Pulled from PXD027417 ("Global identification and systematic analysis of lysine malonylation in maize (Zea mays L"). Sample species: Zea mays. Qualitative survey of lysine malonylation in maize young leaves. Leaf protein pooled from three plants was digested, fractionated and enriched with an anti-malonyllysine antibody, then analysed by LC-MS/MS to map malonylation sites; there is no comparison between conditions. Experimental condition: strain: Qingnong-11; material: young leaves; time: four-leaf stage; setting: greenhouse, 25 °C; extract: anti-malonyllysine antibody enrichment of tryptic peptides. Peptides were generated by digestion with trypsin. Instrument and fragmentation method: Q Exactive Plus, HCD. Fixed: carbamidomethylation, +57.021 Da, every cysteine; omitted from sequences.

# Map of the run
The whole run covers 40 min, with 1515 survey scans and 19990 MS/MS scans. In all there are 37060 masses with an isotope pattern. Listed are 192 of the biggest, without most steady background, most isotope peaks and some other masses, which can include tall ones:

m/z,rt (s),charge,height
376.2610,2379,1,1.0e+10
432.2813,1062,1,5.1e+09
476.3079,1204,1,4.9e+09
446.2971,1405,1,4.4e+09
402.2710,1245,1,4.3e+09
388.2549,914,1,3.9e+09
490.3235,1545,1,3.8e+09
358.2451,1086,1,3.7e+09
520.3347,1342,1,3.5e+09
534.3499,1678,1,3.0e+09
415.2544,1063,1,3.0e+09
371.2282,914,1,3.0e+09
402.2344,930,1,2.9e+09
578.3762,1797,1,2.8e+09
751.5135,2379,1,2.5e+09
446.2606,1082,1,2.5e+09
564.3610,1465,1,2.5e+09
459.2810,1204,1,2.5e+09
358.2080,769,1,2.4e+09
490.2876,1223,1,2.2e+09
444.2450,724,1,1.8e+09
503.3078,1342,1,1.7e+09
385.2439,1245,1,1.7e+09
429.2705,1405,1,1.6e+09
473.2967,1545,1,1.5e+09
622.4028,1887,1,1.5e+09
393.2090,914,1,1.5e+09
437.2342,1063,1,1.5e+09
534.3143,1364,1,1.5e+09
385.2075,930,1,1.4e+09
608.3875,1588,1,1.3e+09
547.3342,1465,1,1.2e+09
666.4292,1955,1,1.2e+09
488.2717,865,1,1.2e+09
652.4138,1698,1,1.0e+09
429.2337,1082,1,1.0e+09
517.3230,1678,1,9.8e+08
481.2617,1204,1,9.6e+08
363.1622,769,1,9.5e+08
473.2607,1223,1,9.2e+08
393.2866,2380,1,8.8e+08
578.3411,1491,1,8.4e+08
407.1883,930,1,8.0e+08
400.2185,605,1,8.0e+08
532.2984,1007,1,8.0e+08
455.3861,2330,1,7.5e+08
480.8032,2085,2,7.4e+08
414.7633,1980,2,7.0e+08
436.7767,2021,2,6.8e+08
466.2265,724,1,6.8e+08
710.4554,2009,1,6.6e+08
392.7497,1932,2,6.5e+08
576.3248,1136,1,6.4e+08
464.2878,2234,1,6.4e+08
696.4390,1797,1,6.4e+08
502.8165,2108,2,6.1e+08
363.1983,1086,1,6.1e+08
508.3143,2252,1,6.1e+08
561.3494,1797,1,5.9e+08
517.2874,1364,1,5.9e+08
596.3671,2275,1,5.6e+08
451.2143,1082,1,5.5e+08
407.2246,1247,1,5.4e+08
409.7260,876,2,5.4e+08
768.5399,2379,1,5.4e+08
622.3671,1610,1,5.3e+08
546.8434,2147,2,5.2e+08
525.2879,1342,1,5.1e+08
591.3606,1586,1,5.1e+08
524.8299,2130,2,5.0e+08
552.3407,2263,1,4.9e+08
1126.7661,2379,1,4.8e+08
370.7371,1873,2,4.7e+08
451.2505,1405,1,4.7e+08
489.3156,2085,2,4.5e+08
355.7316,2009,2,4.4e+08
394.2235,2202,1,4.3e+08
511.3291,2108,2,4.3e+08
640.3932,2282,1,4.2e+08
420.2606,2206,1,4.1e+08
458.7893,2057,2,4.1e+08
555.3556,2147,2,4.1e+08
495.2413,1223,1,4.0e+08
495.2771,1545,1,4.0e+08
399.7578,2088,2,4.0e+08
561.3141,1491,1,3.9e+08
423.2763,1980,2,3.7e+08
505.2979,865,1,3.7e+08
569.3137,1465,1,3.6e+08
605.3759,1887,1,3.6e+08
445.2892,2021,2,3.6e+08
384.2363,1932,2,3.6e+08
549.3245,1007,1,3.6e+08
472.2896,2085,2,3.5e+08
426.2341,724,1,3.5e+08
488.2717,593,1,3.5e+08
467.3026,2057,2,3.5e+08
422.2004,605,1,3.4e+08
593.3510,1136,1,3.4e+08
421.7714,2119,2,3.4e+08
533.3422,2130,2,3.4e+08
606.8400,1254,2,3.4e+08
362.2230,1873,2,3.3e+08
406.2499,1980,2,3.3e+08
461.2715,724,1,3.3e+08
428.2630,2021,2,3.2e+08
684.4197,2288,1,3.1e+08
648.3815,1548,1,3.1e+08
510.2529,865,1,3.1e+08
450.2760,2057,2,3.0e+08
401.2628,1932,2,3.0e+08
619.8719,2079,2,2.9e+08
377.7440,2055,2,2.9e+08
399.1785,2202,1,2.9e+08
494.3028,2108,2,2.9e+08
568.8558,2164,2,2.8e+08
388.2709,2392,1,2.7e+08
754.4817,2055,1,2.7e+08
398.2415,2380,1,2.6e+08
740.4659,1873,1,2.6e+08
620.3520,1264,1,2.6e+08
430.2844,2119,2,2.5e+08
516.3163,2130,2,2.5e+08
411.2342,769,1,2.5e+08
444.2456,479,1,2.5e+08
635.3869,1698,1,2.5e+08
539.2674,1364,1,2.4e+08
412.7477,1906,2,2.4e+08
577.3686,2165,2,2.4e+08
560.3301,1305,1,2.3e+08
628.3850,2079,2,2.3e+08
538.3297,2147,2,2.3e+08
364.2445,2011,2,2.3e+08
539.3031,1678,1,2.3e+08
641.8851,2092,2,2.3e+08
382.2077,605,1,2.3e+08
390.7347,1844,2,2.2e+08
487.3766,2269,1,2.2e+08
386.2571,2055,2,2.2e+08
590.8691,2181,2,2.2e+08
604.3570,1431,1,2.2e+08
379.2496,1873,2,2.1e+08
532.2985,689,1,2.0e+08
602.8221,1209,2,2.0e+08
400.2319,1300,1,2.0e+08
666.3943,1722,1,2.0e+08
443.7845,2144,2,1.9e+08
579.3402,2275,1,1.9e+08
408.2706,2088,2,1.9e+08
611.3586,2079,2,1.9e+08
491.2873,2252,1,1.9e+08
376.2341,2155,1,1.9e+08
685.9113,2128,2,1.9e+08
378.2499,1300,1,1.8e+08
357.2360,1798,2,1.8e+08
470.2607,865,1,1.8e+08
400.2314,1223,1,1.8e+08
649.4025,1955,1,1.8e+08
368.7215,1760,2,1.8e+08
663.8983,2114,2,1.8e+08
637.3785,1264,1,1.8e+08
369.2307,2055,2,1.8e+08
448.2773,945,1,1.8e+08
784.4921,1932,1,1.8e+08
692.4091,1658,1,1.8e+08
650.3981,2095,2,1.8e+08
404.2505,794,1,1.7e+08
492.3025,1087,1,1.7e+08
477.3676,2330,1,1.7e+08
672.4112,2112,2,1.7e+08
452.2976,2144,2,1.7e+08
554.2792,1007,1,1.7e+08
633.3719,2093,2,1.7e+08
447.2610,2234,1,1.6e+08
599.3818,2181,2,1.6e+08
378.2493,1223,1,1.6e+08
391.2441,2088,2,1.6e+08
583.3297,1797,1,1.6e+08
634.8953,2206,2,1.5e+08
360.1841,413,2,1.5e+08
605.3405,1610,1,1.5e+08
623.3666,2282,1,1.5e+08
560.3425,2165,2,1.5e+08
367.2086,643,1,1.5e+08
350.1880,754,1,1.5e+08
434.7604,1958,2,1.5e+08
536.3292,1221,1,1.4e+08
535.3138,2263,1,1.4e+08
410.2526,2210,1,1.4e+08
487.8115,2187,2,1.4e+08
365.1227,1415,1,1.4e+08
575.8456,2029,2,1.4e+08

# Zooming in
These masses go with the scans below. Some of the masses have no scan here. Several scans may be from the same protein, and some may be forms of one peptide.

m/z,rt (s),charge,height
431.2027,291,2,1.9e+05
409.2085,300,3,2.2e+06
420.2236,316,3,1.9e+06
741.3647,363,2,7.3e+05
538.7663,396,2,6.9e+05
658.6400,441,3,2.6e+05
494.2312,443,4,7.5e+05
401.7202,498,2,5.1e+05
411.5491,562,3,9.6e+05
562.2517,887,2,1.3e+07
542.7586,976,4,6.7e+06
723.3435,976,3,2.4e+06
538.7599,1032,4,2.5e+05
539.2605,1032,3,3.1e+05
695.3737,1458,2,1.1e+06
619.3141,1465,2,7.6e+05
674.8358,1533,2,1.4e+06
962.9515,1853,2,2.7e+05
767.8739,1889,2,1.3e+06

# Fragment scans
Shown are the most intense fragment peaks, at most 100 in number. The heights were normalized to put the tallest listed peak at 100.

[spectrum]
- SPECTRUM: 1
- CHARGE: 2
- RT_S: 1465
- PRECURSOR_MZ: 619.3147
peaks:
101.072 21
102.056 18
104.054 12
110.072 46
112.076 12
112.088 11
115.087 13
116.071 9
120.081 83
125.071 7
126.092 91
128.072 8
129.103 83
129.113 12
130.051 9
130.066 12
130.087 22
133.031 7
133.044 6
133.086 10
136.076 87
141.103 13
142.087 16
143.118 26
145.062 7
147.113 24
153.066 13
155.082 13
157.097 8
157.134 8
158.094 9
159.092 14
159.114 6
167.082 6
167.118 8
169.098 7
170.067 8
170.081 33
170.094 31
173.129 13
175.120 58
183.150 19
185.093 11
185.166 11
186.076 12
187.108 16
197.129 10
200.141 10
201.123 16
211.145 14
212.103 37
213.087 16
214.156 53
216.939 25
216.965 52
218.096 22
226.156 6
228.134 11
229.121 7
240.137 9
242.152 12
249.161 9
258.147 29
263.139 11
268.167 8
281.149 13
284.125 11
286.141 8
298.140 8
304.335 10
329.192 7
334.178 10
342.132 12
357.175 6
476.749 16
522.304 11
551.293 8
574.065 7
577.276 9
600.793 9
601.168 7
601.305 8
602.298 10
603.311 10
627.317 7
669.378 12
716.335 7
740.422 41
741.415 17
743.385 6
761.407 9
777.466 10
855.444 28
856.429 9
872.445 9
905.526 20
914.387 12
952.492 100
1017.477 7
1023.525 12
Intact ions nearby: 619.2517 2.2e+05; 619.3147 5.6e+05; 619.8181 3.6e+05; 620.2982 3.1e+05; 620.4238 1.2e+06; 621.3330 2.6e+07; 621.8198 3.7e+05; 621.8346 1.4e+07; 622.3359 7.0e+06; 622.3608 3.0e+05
Matched peaks:
112.088 → R-NH3 immonium
120.081 → F immonium
129.113 → R immonium
136.076 → Y immonium
158.094 → y(1)-NH3
175.120 → y(1)
187.108 → a(1)
258.147 → a(2)
284.125 → internal APD
286.141 → b(2)
476.749 → y(8)²⁺
522.304 → y(4)
669.378 → y(5)
716.335 → b(6)
740.422 → y(6)
741.415 → y(6) 13C
855.444 → y(7)
952.492 → y(8)
1023.525 → y(9)
Proposed peptide: K(+86.00)APDAFYALR
ID confidence: highly likely
Protein: Alanine aminotransferase 2 (ZEAMMB73_Zm00001d014258, A0A1D6GRA6)

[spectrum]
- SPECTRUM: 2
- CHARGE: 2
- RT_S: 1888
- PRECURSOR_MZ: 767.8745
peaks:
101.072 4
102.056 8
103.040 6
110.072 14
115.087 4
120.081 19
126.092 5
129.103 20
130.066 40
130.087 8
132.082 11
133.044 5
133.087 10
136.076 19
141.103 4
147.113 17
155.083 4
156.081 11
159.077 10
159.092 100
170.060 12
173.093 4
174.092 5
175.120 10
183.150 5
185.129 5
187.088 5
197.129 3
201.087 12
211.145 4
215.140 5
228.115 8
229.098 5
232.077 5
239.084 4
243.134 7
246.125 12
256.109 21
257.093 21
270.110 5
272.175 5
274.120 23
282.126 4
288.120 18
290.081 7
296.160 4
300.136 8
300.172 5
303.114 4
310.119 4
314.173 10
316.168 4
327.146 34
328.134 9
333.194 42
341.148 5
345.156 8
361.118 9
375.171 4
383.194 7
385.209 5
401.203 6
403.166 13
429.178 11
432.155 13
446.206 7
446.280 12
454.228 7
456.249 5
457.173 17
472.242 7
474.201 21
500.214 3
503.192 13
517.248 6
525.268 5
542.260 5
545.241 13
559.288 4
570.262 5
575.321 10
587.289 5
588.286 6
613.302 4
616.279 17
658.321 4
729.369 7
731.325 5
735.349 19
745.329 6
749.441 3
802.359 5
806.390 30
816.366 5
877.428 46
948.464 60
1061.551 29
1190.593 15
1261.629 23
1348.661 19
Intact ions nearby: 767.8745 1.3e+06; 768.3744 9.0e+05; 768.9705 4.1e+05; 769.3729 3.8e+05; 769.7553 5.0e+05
Matched peaks:
102.056 → E immonium
129.103 → y(1)-H2O
130.087 → y(1)-NH3
133.044 → C(cam) immonium
147.113 → y(1)
159.077 → internal SA
159.092 → W immonium
173.093 → internal AE-CO
185.129 → internal LA
201.087 → internal AE
215.140 → internal EL-CO
232.077 → internal AC
243.134 → internal EL
246.125 → a(2)
256.109 → b(2)-H2O
270.110 → internal SAE-H2O
272.175 → internal IW-CO
274.120 → b(2)
288.120 → internal SAE
290.081 → internal CE
296.160 → internal AEL-H2O
300.172 → internal IW
303.114 → internal AAC
314.173 → internal AEL
316.168 → y(2)-NH3
327.146 → b(3)-H2O
333.194 → y(2)
345.156 → b(3)
361.118 → internal ACE
385.209 → internal AELA
401.203 → internal SAEL
403.166 → internal CEI
432.155 → internal AACE
446.206 → a(4)
446.280 → y(3)
474.201 → b(4)
559.288 → a(5)
575.321 → y(4)
587.289 → b(5)
658.321 → b(6)
735.349 → y(5)
806.390 → y(6)
877.428 → y(7)
948.464 → y(8)
1061.551 → y(9)
1190.593 → y(10)
1261.629 → y(11)
1348.661 → y(12)
Proposed peptide: WSAELAAACEIWK
ID confidence: almost certain
Protein: Ribulose bisphosphate carboxylase large chain (rbcL, P00874)

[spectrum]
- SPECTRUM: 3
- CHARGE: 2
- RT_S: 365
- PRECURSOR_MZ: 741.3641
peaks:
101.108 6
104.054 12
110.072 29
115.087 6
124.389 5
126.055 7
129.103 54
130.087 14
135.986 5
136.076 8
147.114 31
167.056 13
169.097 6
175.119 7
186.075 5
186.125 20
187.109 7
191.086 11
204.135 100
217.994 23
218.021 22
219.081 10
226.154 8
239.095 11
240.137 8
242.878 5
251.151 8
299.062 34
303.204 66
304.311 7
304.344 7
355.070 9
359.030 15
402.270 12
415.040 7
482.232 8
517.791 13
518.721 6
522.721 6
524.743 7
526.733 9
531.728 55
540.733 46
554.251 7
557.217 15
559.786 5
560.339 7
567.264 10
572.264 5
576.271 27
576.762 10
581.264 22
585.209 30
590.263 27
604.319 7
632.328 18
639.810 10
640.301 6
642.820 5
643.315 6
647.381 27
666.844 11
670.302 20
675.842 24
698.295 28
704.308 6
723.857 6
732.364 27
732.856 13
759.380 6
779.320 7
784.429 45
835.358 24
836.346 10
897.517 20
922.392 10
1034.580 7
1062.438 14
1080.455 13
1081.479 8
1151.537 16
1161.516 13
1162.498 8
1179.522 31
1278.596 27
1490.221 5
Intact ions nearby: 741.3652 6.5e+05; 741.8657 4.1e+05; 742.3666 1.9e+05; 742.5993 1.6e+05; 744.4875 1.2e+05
Matched peaks:
101.108 → K immonium
104.054 → M immonium
110.072 → H immonium
129.103 → y(1)-H2O
130.087 → y(1)-NH3
147.114 → y(1)
186.125 → y(2)-H2O
187.109 → y(2)-NH3
191.086 → a(2)
204.135 → y(2)
219.081 → b(2)
251.151 → internal HI
303.204 → y(3)
402.270 → y(4)
517.791 → y(10)²⁺
531.728 → b(11)-H2O²⁺
540.733 → b(11)²⁺
557.217 → a(6)
560.339 → y(6)
581.264 → b(12)-H2O²⁺
585.209 → b(6)
590.263 → b(12)²⁺
632.328 → y(13)²⁺
647.381 → y(7)
666.844 → y(14)-H2O²⁺
670.302 → a(7)
675.842 → y(14)²⁺
698.295 → b(7)
732.364 → precursor-H2O²⁺
732.856 → precursor-NH3²⁺
784.429 → y(8)
835.358 → b(8)
897.517 → y(9)
922.392 → b(9)
1034.580 → y(10)
1062.438 → b(11)-H2O
1080.455 → b(11)
1151.537 → a(12)
1161.516 → b(12)-H2O
1179.522 → b(12)
1278.596 → b(13)
Proposed peptide: MSGGDHIHSGTVVGK
ID confidence: almost certain
Protein: Ribulose bisphosphate carboxylase large chain (rbcL, P00874)

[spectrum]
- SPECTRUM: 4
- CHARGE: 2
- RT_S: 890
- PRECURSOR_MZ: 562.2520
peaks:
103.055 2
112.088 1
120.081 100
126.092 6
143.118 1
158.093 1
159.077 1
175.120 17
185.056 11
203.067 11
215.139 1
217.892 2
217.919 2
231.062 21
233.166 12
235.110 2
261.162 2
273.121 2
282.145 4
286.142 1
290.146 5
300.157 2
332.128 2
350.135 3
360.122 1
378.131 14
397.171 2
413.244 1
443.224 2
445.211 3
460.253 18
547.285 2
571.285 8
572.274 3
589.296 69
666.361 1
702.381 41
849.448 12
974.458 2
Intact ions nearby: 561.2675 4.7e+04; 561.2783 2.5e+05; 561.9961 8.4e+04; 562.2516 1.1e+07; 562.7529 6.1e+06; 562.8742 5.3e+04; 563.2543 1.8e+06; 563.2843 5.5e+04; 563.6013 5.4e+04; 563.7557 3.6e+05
Matched peaks:
112.088 → R-NH3 immonium
120.081 → F immonium
158.093 → y(1)-NH3
175.120 → y(1)
203.067 → a(2)
231.062 → b(2)
233.166 → internal FI-CO
261.162 → internal FI
273.121 → y(2)-NH3
290.146 → y(2)
350.135 → a(3)
360.122 → b(3)-H2O
378.131 → b(3)
Proposed peptide: DDFIEK(+86.00)DR
ID confidence: more likely than not
Protein: Ribulose bisphosphate carboxylase large chain (rbcL, P00874), if the peptide is right

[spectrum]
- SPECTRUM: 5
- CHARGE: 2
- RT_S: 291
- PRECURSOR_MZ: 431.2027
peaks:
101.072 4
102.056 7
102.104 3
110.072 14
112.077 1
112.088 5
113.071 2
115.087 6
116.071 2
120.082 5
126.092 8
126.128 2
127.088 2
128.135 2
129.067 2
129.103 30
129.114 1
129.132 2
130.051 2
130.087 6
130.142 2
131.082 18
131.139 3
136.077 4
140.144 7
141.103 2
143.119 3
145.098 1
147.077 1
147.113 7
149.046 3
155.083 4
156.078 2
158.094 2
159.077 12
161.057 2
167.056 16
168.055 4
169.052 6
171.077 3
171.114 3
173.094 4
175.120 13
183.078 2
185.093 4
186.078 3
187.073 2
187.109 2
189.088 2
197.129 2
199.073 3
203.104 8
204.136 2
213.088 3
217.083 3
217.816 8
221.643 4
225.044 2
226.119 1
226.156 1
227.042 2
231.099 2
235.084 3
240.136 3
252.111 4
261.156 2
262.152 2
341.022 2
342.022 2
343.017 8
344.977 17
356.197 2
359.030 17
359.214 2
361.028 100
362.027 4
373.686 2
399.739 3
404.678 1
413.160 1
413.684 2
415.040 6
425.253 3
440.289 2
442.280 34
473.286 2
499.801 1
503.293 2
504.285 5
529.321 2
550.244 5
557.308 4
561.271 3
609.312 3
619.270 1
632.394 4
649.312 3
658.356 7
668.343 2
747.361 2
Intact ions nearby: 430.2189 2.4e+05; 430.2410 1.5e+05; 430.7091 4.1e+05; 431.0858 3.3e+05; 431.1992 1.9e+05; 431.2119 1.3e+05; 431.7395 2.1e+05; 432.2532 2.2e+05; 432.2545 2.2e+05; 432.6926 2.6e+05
Matched peaks: -
Proposed peptide: unknown

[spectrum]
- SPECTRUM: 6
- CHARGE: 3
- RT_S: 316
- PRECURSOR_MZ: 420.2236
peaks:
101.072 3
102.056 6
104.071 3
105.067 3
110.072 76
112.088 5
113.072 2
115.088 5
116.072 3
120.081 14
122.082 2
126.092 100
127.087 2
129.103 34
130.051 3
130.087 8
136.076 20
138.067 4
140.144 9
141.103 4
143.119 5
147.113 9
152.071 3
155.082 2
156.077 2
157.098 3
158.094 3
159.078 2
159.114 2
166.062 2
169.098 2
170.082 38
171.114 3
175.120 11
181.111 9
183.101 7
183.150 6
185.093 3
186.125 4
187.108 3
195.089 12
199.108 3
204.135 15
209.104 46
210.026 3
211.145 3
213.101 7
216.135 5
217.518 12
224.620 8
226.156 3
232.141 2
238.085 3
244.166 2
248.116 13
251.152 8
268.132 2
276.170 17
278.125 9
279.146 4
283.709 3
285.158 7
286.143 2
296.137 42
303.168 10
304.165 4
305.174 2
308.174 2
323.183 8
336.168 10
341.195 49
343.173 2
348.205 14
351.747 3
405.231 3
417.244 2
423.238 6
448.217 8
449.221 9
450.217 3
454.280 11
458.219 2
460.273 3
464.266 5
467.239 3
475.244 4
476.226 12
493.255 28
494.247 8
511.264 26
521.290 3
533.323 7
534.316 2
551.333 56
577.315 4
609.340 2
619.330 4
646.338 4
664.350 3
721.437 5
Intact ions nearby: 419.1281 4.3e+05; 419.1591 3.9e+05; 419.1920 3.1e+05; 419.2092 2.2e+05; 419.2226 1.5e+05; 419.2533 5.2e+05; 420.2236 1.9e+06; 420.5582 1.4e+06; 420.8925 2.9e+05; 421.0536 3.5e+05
Matched peaks:
110.072 → H immonium
129.103 → y(1)-H2O
130.087 → y(1)-NH3
147.113 → y(1)
181.111 → a(2)
186.125 → y(2)-H2O
187.108 → y(2)-NH3
204.135 → y(2)
209.104 → b(2)
268.132 → internal SPT-H2O
276.170 → y(5)²⁺
278.125 → b(3)-H2O
286.143 → internal SPT
296.137 → b(3)
308.174 → internal LHG
323.183 → y(3)-H2O
341.195 → y(3)
348.205 → internal PLH
405.231 → internal PLHG
454.280 → y(4)
476.226 → b(5)-H2O
551.333 → y(5)
Proposed peptide: HASPTK(+86.00)PLHGK
ID confidence: almost certain
Protein: Phosphoglycerate mutase-like protein 4 (At3g50520_1, A0A317YF55)

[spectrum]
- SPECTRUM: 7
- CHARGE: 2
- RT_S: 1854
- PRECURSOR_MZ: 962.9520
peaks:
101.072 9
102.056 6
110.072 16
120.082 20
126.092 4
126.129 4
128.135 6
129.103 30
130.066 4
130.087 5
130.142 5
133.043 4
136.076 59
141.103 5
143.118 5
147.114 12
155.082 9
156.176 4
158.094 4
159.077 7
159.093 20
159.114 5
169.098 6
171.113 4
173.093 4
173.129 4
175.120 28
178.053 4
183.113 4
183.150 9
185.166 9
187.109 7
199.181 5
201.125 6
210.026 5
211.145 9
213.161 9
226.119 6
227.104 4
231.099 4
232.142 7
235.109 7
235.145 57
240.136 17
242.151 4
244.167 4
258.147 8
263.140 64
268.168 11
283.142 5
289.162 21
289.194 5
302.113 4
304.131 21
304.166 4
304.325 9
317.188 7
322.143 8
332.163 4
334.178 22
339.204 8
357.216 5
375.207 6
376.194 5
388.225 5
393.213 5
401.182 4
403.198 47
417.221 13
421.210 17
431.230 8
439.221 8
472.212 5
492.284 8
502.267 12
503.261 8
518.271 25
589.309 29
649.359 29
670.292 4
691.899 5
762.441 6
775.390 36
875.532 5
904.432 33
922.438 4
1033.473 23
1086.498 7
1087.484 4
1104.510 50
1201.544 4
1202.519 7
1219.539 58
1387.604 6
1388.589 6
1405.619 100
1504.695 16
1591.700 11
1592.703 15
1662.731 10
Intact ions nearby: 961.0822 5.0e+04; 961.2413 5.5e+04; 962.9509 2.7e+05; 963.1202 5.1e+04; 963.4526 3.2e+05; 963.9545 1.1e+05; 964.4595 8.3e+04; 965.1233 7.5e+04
Matched peaks:
101.072 → Q immonium
102.056 → E immonium
136.076 → Y immonium
155.082 → internal AT-H2O
158.094 → y(1)-NH3
159.077 → internal AS
159.093 → W immonium
159.114 → internal SV-CO
169.098 → internal SV-H2O
173.093 → internal AT
175.120 → y(1)
187.109 → internal SV
232.142 → y(2)
235.109 → internal YA
235.145 → a(2)
240.136 → internal ASV-H2O
258.147 → internal ASV
263.140 → b(2)
289.162 → y(3)
302.113 → internal WD
304.131 → internal YAS-H2O
322.143 → internal YAS
334.178 → b(3)
393.213 → a(4)
401.182 → internal VWD
403.198 → b(4)-H2O
417.221 → y(4)
421.210 → b(4)
502.267 → b(5)-H2O
503.261 → b(5)-H2O 13C
518.271 → y(5)
589.309 → y(6)
775.390 → y(7)
904.432 → y(8)
1033.473 → y(9)
1086.498 → y(10)-H2O
1087.484 → y(10)-NH3
1104.510 → y(10)
1202.519 → y(11)-NH3
1219.539 → y(11)
1387.604 → y(12)-H2O
1388.589 → y(12)-NH3
1405.619 → y(12)
1504.695 → y(13)
Proposed peptide: VYASVWDAEEWATQGGR
ID confidence: almost certain
Protein: xyloglucan:xyloglucosyl transferase (LOC542312, A0A804PCB9)

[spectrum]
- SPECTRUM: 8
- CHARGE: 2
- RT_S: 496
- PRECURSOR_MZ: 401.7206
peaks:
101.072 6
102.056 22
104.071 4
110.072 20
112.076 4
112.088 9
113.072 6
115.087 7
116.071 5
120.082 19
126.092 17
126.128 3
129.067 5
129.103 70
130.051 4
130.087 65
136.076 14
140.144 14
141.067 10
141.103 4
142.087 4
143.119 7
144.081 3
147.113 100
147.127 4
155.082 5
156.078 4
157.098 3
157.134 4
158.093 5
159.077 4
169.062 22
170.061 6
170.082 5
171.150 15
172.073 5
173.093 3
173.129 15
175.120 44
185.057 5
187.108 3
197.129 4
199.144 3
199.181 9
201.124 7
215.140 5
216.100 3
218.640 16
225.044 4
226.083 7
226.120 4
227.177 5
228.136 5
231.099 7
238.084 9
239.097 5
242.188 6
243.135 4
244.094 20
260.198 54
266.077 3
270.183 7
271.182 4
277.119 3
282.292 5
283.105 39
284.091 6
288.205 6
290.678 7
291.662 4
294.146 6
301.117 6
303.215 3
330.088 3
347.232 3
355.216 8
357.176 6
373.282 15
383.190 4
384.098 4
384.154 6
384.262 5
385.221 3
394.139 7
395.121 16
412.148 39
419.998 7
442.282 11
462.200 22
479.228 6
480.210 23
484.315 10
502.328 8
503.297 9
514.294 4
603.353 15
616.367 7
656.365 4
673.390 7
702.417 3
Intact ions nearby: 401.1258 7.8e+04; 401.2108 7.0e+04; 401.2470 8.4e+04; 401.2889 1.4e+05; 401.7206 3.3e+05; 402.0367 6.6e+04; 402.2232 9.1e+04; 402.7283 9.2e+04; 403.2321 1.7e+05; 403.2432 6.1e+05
Matched peaks:
102.056 → a(1)
129.103 → y(1)-H2O
130.087 → y(1)-NH3
147.113 → y(1)
159.077 → a(2)
169.062 → b(2)-H2O
170.061 → b(2)-H2O 13C
242.188 → y(2)-H2O
260.198 → y(2)
283.105 → b(3)-H2O
284.091 → b(3)-NH3
301.117 → b(3)
357.176 → internal NEI
373.282 → y(3)
412.148 → b(4)-H2O
484.315 → y(4)-H2O
502.328 → y(4)
616.367 → y(5)
656.365 → y(6)-NH3
673.390 → y(6)
Proposed peptide: EGNEIIK
ID confidence: almost certain
Protein: Ribulose bisphosphate carboxylase large chain (rbcL, P00874)

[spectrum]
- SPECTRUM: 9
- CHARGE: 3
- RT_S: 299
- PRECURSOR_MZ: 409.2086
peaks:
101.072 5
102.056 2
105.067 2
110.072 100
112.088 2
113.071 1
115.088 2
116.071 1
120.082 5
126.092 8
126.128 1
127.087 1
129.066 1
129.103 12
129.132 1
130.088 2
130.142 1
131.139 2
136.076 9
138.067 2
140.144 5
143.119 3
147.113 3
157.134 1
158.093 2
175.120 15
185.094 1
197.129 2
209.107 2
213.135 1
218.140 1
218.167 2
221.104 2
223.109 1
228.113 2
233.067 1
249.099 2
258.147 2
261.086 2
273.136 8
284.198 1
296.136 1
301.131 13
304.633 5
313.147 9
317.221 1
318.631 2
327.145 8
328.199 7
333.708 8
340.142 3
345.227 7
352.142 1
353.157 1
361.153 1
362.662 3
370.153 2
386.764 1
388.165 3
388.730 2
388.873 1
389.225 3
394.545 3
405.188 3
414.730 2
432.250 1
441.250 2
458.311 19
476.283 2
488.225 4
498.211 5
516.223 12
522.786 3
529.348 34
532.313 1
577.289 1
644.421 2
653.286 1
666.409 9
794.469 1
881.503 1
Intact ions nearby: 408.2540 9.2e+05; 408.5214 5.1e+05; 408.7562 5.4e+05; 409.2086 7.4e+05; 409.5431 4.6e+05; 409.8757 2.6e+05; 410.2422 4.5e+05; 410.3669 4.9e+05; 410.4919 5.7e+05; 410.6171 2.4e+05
Matched peaks:
101.072 → Q immonium
110.072 → H immonium
112.088 → R-NH3 immonium
136.076 → Y immonium
158.093 → y(1)-NH3
175.120 → y(1)
209.107 → internal HA
273.136 → a(2)
301.131 → b(2)
318.631 → b(5)-NH3²⁺
327.145 → b(5)²⁺
353.157 → internal SQH
362.662 → b(6)²⁺
370.153 → b(3)-H2O
388.165 → b(3)
488.225 → a(4)
498.211 → b(4)-H2O
516.223 → b(4)
653.286 → b(5)
Proposed peptide: HYSQHAIK(+86.00)R
ID confidence: highly likely
Protein: 60S ribosomal protein L44 (LOC100280597, B6SHJ5)

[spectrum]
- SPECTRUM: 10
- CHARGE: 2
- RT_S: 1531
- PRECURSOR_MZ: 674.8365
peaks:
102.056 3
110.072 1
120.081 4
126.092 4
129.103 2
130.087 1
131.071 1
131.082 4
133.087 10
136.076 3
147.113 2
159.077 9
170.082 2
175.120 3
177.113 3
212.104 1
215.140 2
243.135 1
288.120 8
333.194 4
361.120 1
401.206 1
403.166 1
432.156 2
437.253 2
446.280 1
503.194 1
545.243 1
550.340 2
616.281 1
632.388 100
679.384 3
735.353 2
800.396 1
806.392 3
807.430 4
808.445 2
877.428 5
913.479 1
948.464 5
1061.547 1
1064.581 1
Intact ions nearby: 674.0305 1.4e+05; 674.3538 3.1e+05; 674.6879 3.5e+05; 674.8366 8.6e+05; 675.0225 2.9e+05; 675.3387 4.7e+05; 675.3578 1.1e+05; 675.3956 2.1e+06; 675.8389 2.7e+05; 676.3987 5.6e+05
Relative to scan 2, the neutral mass is about 186.08 Da lighter. Shared peaks include that scan's y(1), y(2), y(3), y(5), y(6), y(7), y(8) and y(9). Shifted by that mass: scan 2's b(3) to 159.077 (b(2) here), b(4) to 288.120 (b(3) here), b(5) to 401.206 (b(4) here).
Matched peaks:
102.056 → E immonium
129.103 → y(1)-H2O
130.087 → y(1)-NH3
131.082 → a(2)
147.113 → y(1)
159.077 → b(2)
288.120 → b(3)
333.194 → y(2)
361.120 → internal ACE
401.206 → b(4)
403.166 → internal CEI
432.156 → internal AACE
446.280 → y(3)
735.353 → y(5)
806.392 → y(6)
877.428 → y(7)
948.464 → y(8)
1061.547 → y(9)
Proposed peptide: SAELAAACEIWK
ID confidence: almost certain
Protein: Ribulose bisphosphate carboxylase large chain (rbcL, P00874)

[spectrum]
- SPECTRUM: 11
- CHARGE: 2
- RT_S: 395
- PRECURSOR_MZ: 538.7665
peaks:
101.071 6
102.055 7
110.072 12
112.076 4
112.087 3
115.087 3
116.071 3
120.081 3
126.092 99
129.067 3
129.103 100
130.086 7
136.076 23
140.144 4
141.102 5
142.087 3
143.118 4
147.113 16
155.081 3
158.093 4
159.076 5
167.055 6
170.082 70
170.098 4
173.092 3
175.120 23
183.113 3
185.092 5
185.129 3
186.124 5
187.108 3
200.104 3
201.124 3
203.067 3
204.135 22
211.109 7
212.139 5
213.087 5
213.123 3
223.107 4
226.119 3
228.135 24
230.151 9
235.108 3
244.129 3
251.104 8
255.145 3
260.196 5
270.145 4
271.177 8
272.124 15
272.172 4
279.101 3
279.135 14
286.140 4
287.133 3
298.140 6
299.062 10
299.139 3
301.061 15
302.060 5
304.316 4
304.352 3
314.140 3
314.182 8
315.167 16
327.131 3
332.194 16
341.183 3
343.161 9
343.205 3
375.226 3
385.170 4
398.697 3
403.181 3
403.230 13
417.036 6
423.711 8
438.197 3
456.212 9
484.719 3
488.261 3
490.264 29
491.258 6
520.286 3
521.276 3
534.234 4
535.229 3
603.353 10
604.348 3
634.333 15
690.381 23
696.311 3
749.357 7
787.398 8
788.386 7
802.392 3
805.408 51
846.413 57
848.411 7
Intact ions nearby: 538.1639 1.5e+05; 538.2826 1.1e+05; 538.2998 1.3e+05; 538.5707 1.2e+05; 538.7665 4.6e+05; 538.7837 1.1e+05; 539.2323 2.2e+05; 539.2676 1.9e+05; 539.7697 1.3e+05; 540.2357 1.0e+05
Matched peaks:
101.071 → Q immonium
129.103 → y(1)-H2O
130.086 → y(1)-NH3
147.113 → y(1)
186.124 → y(2)-H2O
187.108 → y(2)-NH3
204.135 → y(2)
244.129 → a(2)
272.124 → b(2)
287.133 → internal SAQ
314.182 → y(3)-H2O
315.167 → y(3)-NH3
332.194 → y(3)
403.181 → internal DSLS
403.230 → y(4)
490.264 → y(5)
491.258 → y(5) 13C
603.353 → y(6)
604.348 → y(6) 13C
690.381 → y(7)
787.398 → y(8)-H2O
788.386 → y(8)-NH3
805.408 → y(8)
Proposed peptide: GK(+86.00)DSLSAQGK
ID confidence: almost certain
Protein: 60S ribosomal protein L44 (LOC100280597, B6SHJ5)

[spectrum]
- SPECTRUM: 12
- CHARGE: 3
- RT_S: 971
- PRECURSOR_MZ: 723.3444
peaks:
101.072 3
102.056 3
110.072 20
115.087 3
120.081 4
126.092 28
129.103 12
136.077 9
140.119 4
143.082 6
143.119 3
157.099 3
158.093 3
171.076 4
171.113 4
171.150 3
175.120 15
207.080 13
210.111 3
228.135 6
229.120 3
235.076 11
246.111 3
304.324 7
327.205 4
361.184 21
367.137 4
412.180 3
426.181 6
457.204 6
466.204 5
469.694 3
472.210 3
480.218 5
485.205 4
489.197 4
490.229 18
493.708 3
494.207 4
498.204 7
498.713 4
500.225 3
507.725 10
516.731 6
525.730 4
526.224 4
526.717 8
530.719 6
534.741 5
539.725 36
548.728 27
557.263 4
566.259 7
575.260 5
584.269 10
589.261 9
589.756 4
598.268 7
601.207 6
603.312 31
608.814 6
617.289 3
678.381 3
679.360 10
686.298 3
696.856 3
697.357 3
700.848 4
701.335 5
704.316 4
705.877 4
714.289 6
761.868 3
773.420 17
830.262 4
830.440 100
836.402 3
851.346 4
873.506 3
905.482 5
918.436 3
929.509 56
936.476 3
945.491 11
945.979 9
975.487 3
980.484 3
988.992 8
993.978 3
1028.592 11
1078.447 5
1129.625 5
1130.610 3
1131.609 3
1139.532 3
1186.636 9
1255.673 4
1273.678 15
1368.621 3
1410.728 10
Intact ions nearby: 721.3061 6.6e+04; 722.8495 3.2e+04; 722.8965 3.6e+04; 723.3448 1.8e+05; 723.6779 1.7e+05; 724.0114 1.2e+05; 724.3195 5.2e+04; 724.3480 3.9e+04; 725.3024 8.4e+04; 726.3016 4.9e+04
Matched peaks:
102.056 → E immonium
110.072 → H immonium
158.093 → y(1)-NH3
171.076 → b(2)-CH4SO
175.120 → y(1)
207.080 → a(2)
235.076 → b(2)
246.111 → internal SGT
361.184 → y(3)
367.137 → internal GGDH
426.181 → b(8)²⁺
469.694 → b(9)²⁺
472.210 → y(4)-H2O
489.197 → b(10)-H2O²⁺
490.229 → y(4)
498.204 → b(10)²⁺
498.713 → b(10)²⁺ 13C
539.725 → b(11)-H2O²⁺
548.728 → b(11)²⁺
589.261 → b(12)-H2O²⁺
589.756 → b(12)-H2O²⁺ 13C
598.268 → b(12)²⁺
601.207 → b(6)
603.312 → y(5)
686.298 → a(7)
714.289 → b(7)
851.346 → b(8)
1078.447 → b(11)-H2O
Proposed peptide: M(+15.99)SGGDHIHSGTVVGK(+86.00)LEGER
ID confidence: almost certain
Protein: Ribulose bisphosphate carboxylase large chain (rbcL, P00874)

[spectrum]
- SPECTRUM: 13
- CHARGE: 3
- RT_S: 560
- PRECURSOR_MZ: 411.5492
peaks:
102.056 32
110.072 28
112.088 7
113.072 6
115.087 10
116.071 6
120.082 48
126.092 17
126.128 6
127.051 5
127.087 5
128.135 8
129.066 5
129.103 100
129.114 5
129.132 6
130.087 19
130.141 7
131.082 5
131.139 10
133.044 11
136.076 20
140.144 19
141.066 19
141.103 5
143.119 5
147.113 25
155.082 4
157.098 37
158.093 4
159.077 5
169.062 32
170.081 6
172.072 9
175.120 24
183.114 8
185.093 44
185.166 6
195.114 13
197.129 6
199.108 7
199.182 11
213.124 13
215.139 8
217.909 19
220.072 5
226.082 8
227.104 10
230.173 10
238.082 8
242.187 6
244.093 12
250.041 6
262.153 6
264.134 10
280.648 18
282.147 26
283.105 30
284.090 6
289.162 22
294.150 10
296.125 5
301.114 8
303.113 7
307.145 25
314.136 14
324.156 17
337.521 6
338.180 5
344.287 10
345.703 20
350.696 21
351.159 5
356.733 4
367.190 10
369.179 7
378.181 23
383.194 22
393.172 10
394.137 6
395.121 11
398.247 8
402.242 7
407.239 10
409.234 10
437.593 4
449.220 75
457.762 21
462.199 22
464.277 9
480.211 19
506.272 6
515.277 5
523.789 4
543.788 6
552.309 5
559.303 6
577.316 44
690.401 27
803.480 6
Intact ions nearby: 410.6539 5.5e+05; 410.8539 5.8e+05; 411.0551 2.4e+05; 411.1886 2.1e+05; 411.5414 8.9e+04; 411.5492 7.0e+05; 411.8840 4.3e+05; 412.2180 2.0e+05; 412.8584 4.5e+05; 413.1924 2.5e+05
Against scan 8, the neutral mass is about 430.20 Da heavier. Shared peaks include scan 8's b(3) and y(1). Moved by the same mass: that scan's y(2) to 690.401 (y(6) here), y(3) to 803.480 (y(7) here).
Matched peaks:
102.056 → a(1)
129.103 → y(1)-H2O
130.087 → y(1)-NH3
133.044 → C(cam) immonium
147.113 → y(1)
159.077 → a(2)
169.062 → b(2)-H2O
280.648 → y(5)-NH3²⁺
283.105 → b(3)-H2O
284.090 → b(3)-NH3
289.162 → y(5)²⁺
301.114 → b(3)
303.113 → internal AAC
307.145 → y(2)
345.703 → y(6)²⁺
378.181 → y(3)
402.242 → y(7)²⁺
449.220 → y(4)
457.762 → y(8)-H2O²⁺
515.277 → y(9)-NH3²⁺
523.789 → y(9)²⁺
543.788 → y(10)-NH3²⁺
577.316 → y(5)
690.401 → y(6)
803.480 → y(7)
Proposed peptide: EGNEIIKAACK
ID confidence: almost certain
Protein: Ribulose bisphosphate carboxylase large chain (rbcL, P00874)

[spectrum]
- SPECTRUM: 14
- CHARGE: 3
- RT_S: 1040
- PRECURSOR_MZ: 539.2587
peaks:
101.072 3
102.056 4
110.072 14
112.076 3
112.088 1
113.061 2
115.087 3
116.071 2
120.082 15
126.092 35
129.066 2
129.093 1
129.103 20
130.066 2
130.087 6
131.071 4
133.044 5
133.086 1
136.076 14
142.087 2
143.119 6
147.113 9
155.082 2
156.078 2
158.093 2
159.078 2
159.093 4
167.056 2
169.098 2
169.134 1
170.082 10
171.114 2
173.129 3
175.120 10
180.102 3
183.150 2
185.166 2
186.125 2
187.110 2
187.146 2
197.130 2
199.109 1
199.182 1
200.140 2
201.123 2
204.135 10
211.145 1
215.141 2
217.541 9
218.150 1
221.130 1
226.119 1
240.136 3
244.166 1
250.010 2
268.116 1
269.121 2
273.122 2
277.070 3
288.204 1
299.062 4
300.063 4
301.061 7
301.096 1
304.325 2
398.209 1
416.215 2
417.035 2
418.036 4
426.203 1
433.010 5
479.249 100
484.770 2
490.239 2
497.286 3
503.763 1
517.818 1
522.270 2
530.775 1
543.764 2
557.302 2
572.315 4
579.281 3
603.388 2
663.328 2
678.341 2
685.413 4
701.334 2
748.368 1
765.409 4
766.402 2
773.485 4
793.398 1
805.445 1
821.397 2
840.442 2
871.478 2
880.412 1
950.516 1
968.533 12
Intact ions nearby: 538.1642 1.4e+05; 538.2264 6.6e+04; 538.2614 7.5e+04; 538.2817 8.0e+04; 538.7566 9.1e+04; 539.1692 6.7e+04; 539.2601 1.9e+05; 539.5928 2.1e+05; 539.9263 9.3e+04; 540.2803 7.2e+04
Matched peaks:
112.088 → R-NH3 immonium
129.103 → y(1)-H2O
130.087 → y(1)-NH3
133.044 → C(cam) immonium
147.113 → y(1)
159.093 → W immonium
186.125 → y(2)-H2O
187.110 → a(1)
204.135 → y(2)
398.209 → y(4)-H2O
416.215 → y(4)
484.770 → y(8)²⁺
572.315 → y(5)
701.334 → y(12)²⁺
871.478 → y(7)
950.516 → y(8)-H2O
968.533 → y(8)
Proposed peptide: K(+86.00)N(+0.98)GTCPWLRPDGK
ID confidence: about even
Protein: S-adenosylmethionine synthase (ZEAMMB73_Zm00001d010920, A0A1D6FUX8), if the peptide is right

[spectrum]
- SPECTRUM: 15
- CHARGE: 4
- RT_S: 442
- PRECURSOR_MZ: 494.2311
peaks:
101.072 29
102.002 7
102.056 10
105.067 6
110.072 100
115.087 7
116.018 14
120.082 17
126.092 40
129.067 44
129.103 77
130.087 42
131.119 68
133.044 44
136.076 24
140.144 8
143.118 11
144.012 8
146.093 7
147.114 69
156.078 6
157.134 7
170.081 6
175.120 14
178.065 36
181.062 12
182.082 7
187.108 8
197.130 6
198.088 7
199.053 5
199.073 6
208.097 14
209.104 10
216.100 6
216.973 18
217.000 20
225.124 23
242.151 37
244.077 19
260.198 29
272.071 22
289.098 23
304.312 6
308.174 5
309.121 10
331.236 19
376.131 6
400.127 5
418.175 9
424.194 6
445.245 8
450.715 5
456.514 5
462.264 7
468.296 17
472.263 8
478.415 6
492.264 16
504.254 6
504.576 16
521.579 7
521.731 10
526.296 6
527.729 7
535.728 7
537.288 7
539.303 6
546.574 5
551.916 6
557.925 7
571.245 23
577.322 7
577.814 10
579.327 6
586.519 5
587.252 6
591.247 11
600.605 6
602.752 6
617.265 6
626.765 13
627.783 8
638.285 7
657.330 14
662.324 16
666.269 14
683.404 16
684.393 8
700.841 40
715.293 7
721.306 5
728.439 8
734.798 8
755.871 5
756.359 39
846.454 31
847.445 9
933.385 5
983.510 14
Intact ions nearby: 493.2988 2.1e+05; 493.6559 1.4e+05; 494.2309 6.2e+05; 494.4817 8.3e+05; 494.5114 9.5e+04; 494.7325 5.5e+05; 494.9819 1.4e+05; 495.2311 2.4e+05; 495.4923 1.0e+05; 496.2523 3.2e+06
Matched peaks:
101.072 → Q immonium
110.072 → H immonium
129.103 → y(1)-H2O
130.087 → y(1)-NH3
133.044 → C(cam) immonium
136.076 → Y immonium
147.114 → y(1)
225.124 → b(2)-NH3
242.151 → b(2)
260.198 → y(2)
331.236 → y(3)
376.131 → internal CQS
424.194 → internal SQHA
468.296 → y(4)
492.264 → y(8)²⁺
579.327 → y(5)-NH3
617.265 → b(5)
846.454 → y(7)
847.445 → y(7) 13C
983.510 → y(8)
Proposed peptide: LQCQSCK(+86.00)HYSQHAIK
ID confidence: almost certain
Protein: 60S ribosomal protein L44 (LOC100280597, B6SHJ5)

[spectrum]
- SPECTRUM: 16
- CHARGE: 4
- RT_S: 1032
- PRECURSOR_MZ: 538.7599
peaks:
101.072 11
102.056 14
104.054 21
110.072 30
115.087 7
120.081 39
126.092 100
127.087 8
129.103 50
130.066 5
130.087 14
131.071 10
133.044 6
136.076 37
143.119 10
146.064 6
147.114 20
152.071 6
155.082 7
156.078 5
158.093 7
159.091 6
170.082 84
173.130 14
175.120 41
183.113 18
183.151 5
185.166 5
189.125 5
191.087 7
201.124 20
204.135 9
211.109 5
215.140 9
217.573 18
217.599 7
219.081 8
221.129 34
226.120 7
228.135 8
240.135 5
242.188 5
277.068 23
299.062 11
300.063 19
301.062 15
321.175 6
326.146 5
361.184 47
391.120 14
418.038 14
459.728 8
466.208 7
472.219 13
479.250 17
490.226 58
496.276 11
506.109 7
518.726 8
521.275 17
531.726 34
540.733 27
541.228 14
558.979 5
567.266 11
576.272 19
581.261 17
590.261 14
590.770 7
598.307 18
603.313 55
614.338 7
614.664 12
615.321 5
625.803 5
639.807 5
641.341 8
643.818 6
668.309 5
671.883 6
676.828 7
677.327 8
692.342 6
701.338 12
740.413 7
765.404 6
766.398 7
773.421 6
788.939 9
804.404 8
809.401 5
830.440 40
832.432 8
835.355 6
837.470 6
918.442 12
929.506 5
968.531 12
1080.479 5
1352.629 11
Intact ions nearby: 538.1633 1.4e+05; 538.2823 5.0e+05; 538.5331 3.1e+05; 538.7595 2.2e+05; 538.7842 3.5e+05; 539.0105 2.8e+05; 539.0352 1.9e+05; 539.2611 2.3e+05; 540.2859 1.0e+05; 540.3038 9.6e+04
Compared with scan 12, this peptide measures about 16.00 Da lighter. Shared peaks include that scan's y(1), y(3), y(4) and y(5). Moved by the same mass, divided by the ion's charge: scan 12's b(2) to 219.081, b(8) to 835.355, b(11)²⁺ to 540.733, b(12)²⁺ to 590.261.
Matched peaks:
102.056 → E immonium
104.054 → M immonium
110.072 → H immonium
158.093 → y(1)-NH3
175.120 → y(1)
191.087 → a(2)
219.081 → b(2)
361.184 → y(3)
472.219 → y(4)-H2O
490.226 → y(4)
531.726 → b(11)-H2O²⁺
540.733 → b(11)²⁺
541.228 → b(11)²⁺ 13C
581.261 → b(12)-H2O²⁺
590.261 → b(12)²⁺
590.770 → b(12)²⁺ 13C
603.313 → y(5)
639.807 → b(13)²⁺
668.309 → b(14)²⁺
835.355 → b(8)
Proposed peptide: MSGGDHIHSGTVVGK(+86.00)LEGER
ID confidence: almost certain
Protein: Ribulose bisphosphate carboxylase large chain (rbcL, P00874)

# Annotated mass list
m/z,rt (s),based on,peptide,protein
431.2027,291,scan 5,unknown,-
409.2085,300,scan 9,HYSQHAIK(+86.00)R,60S ribosomal protein L44 (B6SHJ5)
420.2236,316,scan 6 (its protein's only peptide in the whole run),HASPTK(+86.00)PLHGK,Phosphoglycerate mutase-like protein 4 (A0A317YF55) (rests on one peptide)
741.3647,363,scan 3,MSGGDHIHSGTVVGK,rbcL
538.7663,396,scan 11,GK(+86.00)DSLSAQGK,60S ribosomal protein L44 (B6SHJ5)
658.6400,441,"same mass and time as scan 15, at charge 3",LQCQSCK(+86.00)HYSQHAIK,60S ribosomal protein L44 (B6SHJ5)
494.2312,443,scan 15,LQCQSCK(+86.00)HYSQHAIK,60S ribosomal protein L44 (B6SHJ5)
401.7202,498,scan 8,EGNEIIK,rbcL
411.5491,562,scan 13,EGNEIIKAACK,rbcL
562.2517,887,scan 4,DDFIEK(+86.00)DR (uncertain),"rbcL, if the peptide is right"
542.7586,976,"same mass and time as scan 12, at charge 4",M(+15.99)SGGDHIHSGTVVGK(+86.00)LEGER,rbcL
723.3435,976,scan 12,M(+15.99)SGGDHIHSGTVVGK(+86.00)LEGER,rbcL
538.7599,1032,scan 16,MSGGDHIHSGTVVGK(+86.00)LEGER,rbcL
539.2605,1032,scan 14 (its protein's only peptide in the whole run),K(+86.00)N(+0.98)GTCPWLRPDGK (only a guess),"S-adenosylmethionine synthase (A0A1D6FUX8), if the peptide is right (rests on one peptide)"
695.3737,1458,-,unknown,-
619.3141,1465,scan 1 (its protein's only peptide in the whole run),K(+86.00)APDAFYALR,Alanine aminotransferase 2 (A0A1D6GRA6) (rests on one peptide)
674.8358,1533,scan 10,SAELAAACEIWK,rbcL
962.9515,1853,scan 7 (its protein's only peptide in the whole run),VYASVWDAEEWATQGGR,xyloglucan:xyloglucosyl transferase (A0A804PCB9) (rests on one peptide)
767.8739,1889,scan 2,WSAELAAACEIWK,rbcL

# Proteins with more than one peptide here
- Scans 2, 3, 8, 10, 12, 13 and 16: 6 peptides of Ribulose bisphosphate carboxylase large chain (rbcL, P00874). These scans cover residues 320-339 and 440-463 of its 476 residues. Scan 4 may belong here too.
- Scans 9, 11 and 15: 3 peptides of 60S ribosomal protein L44 (LOC100280597, B6SHJ5). These scans cover residues 36-45 and 77-92 of its 110 residues.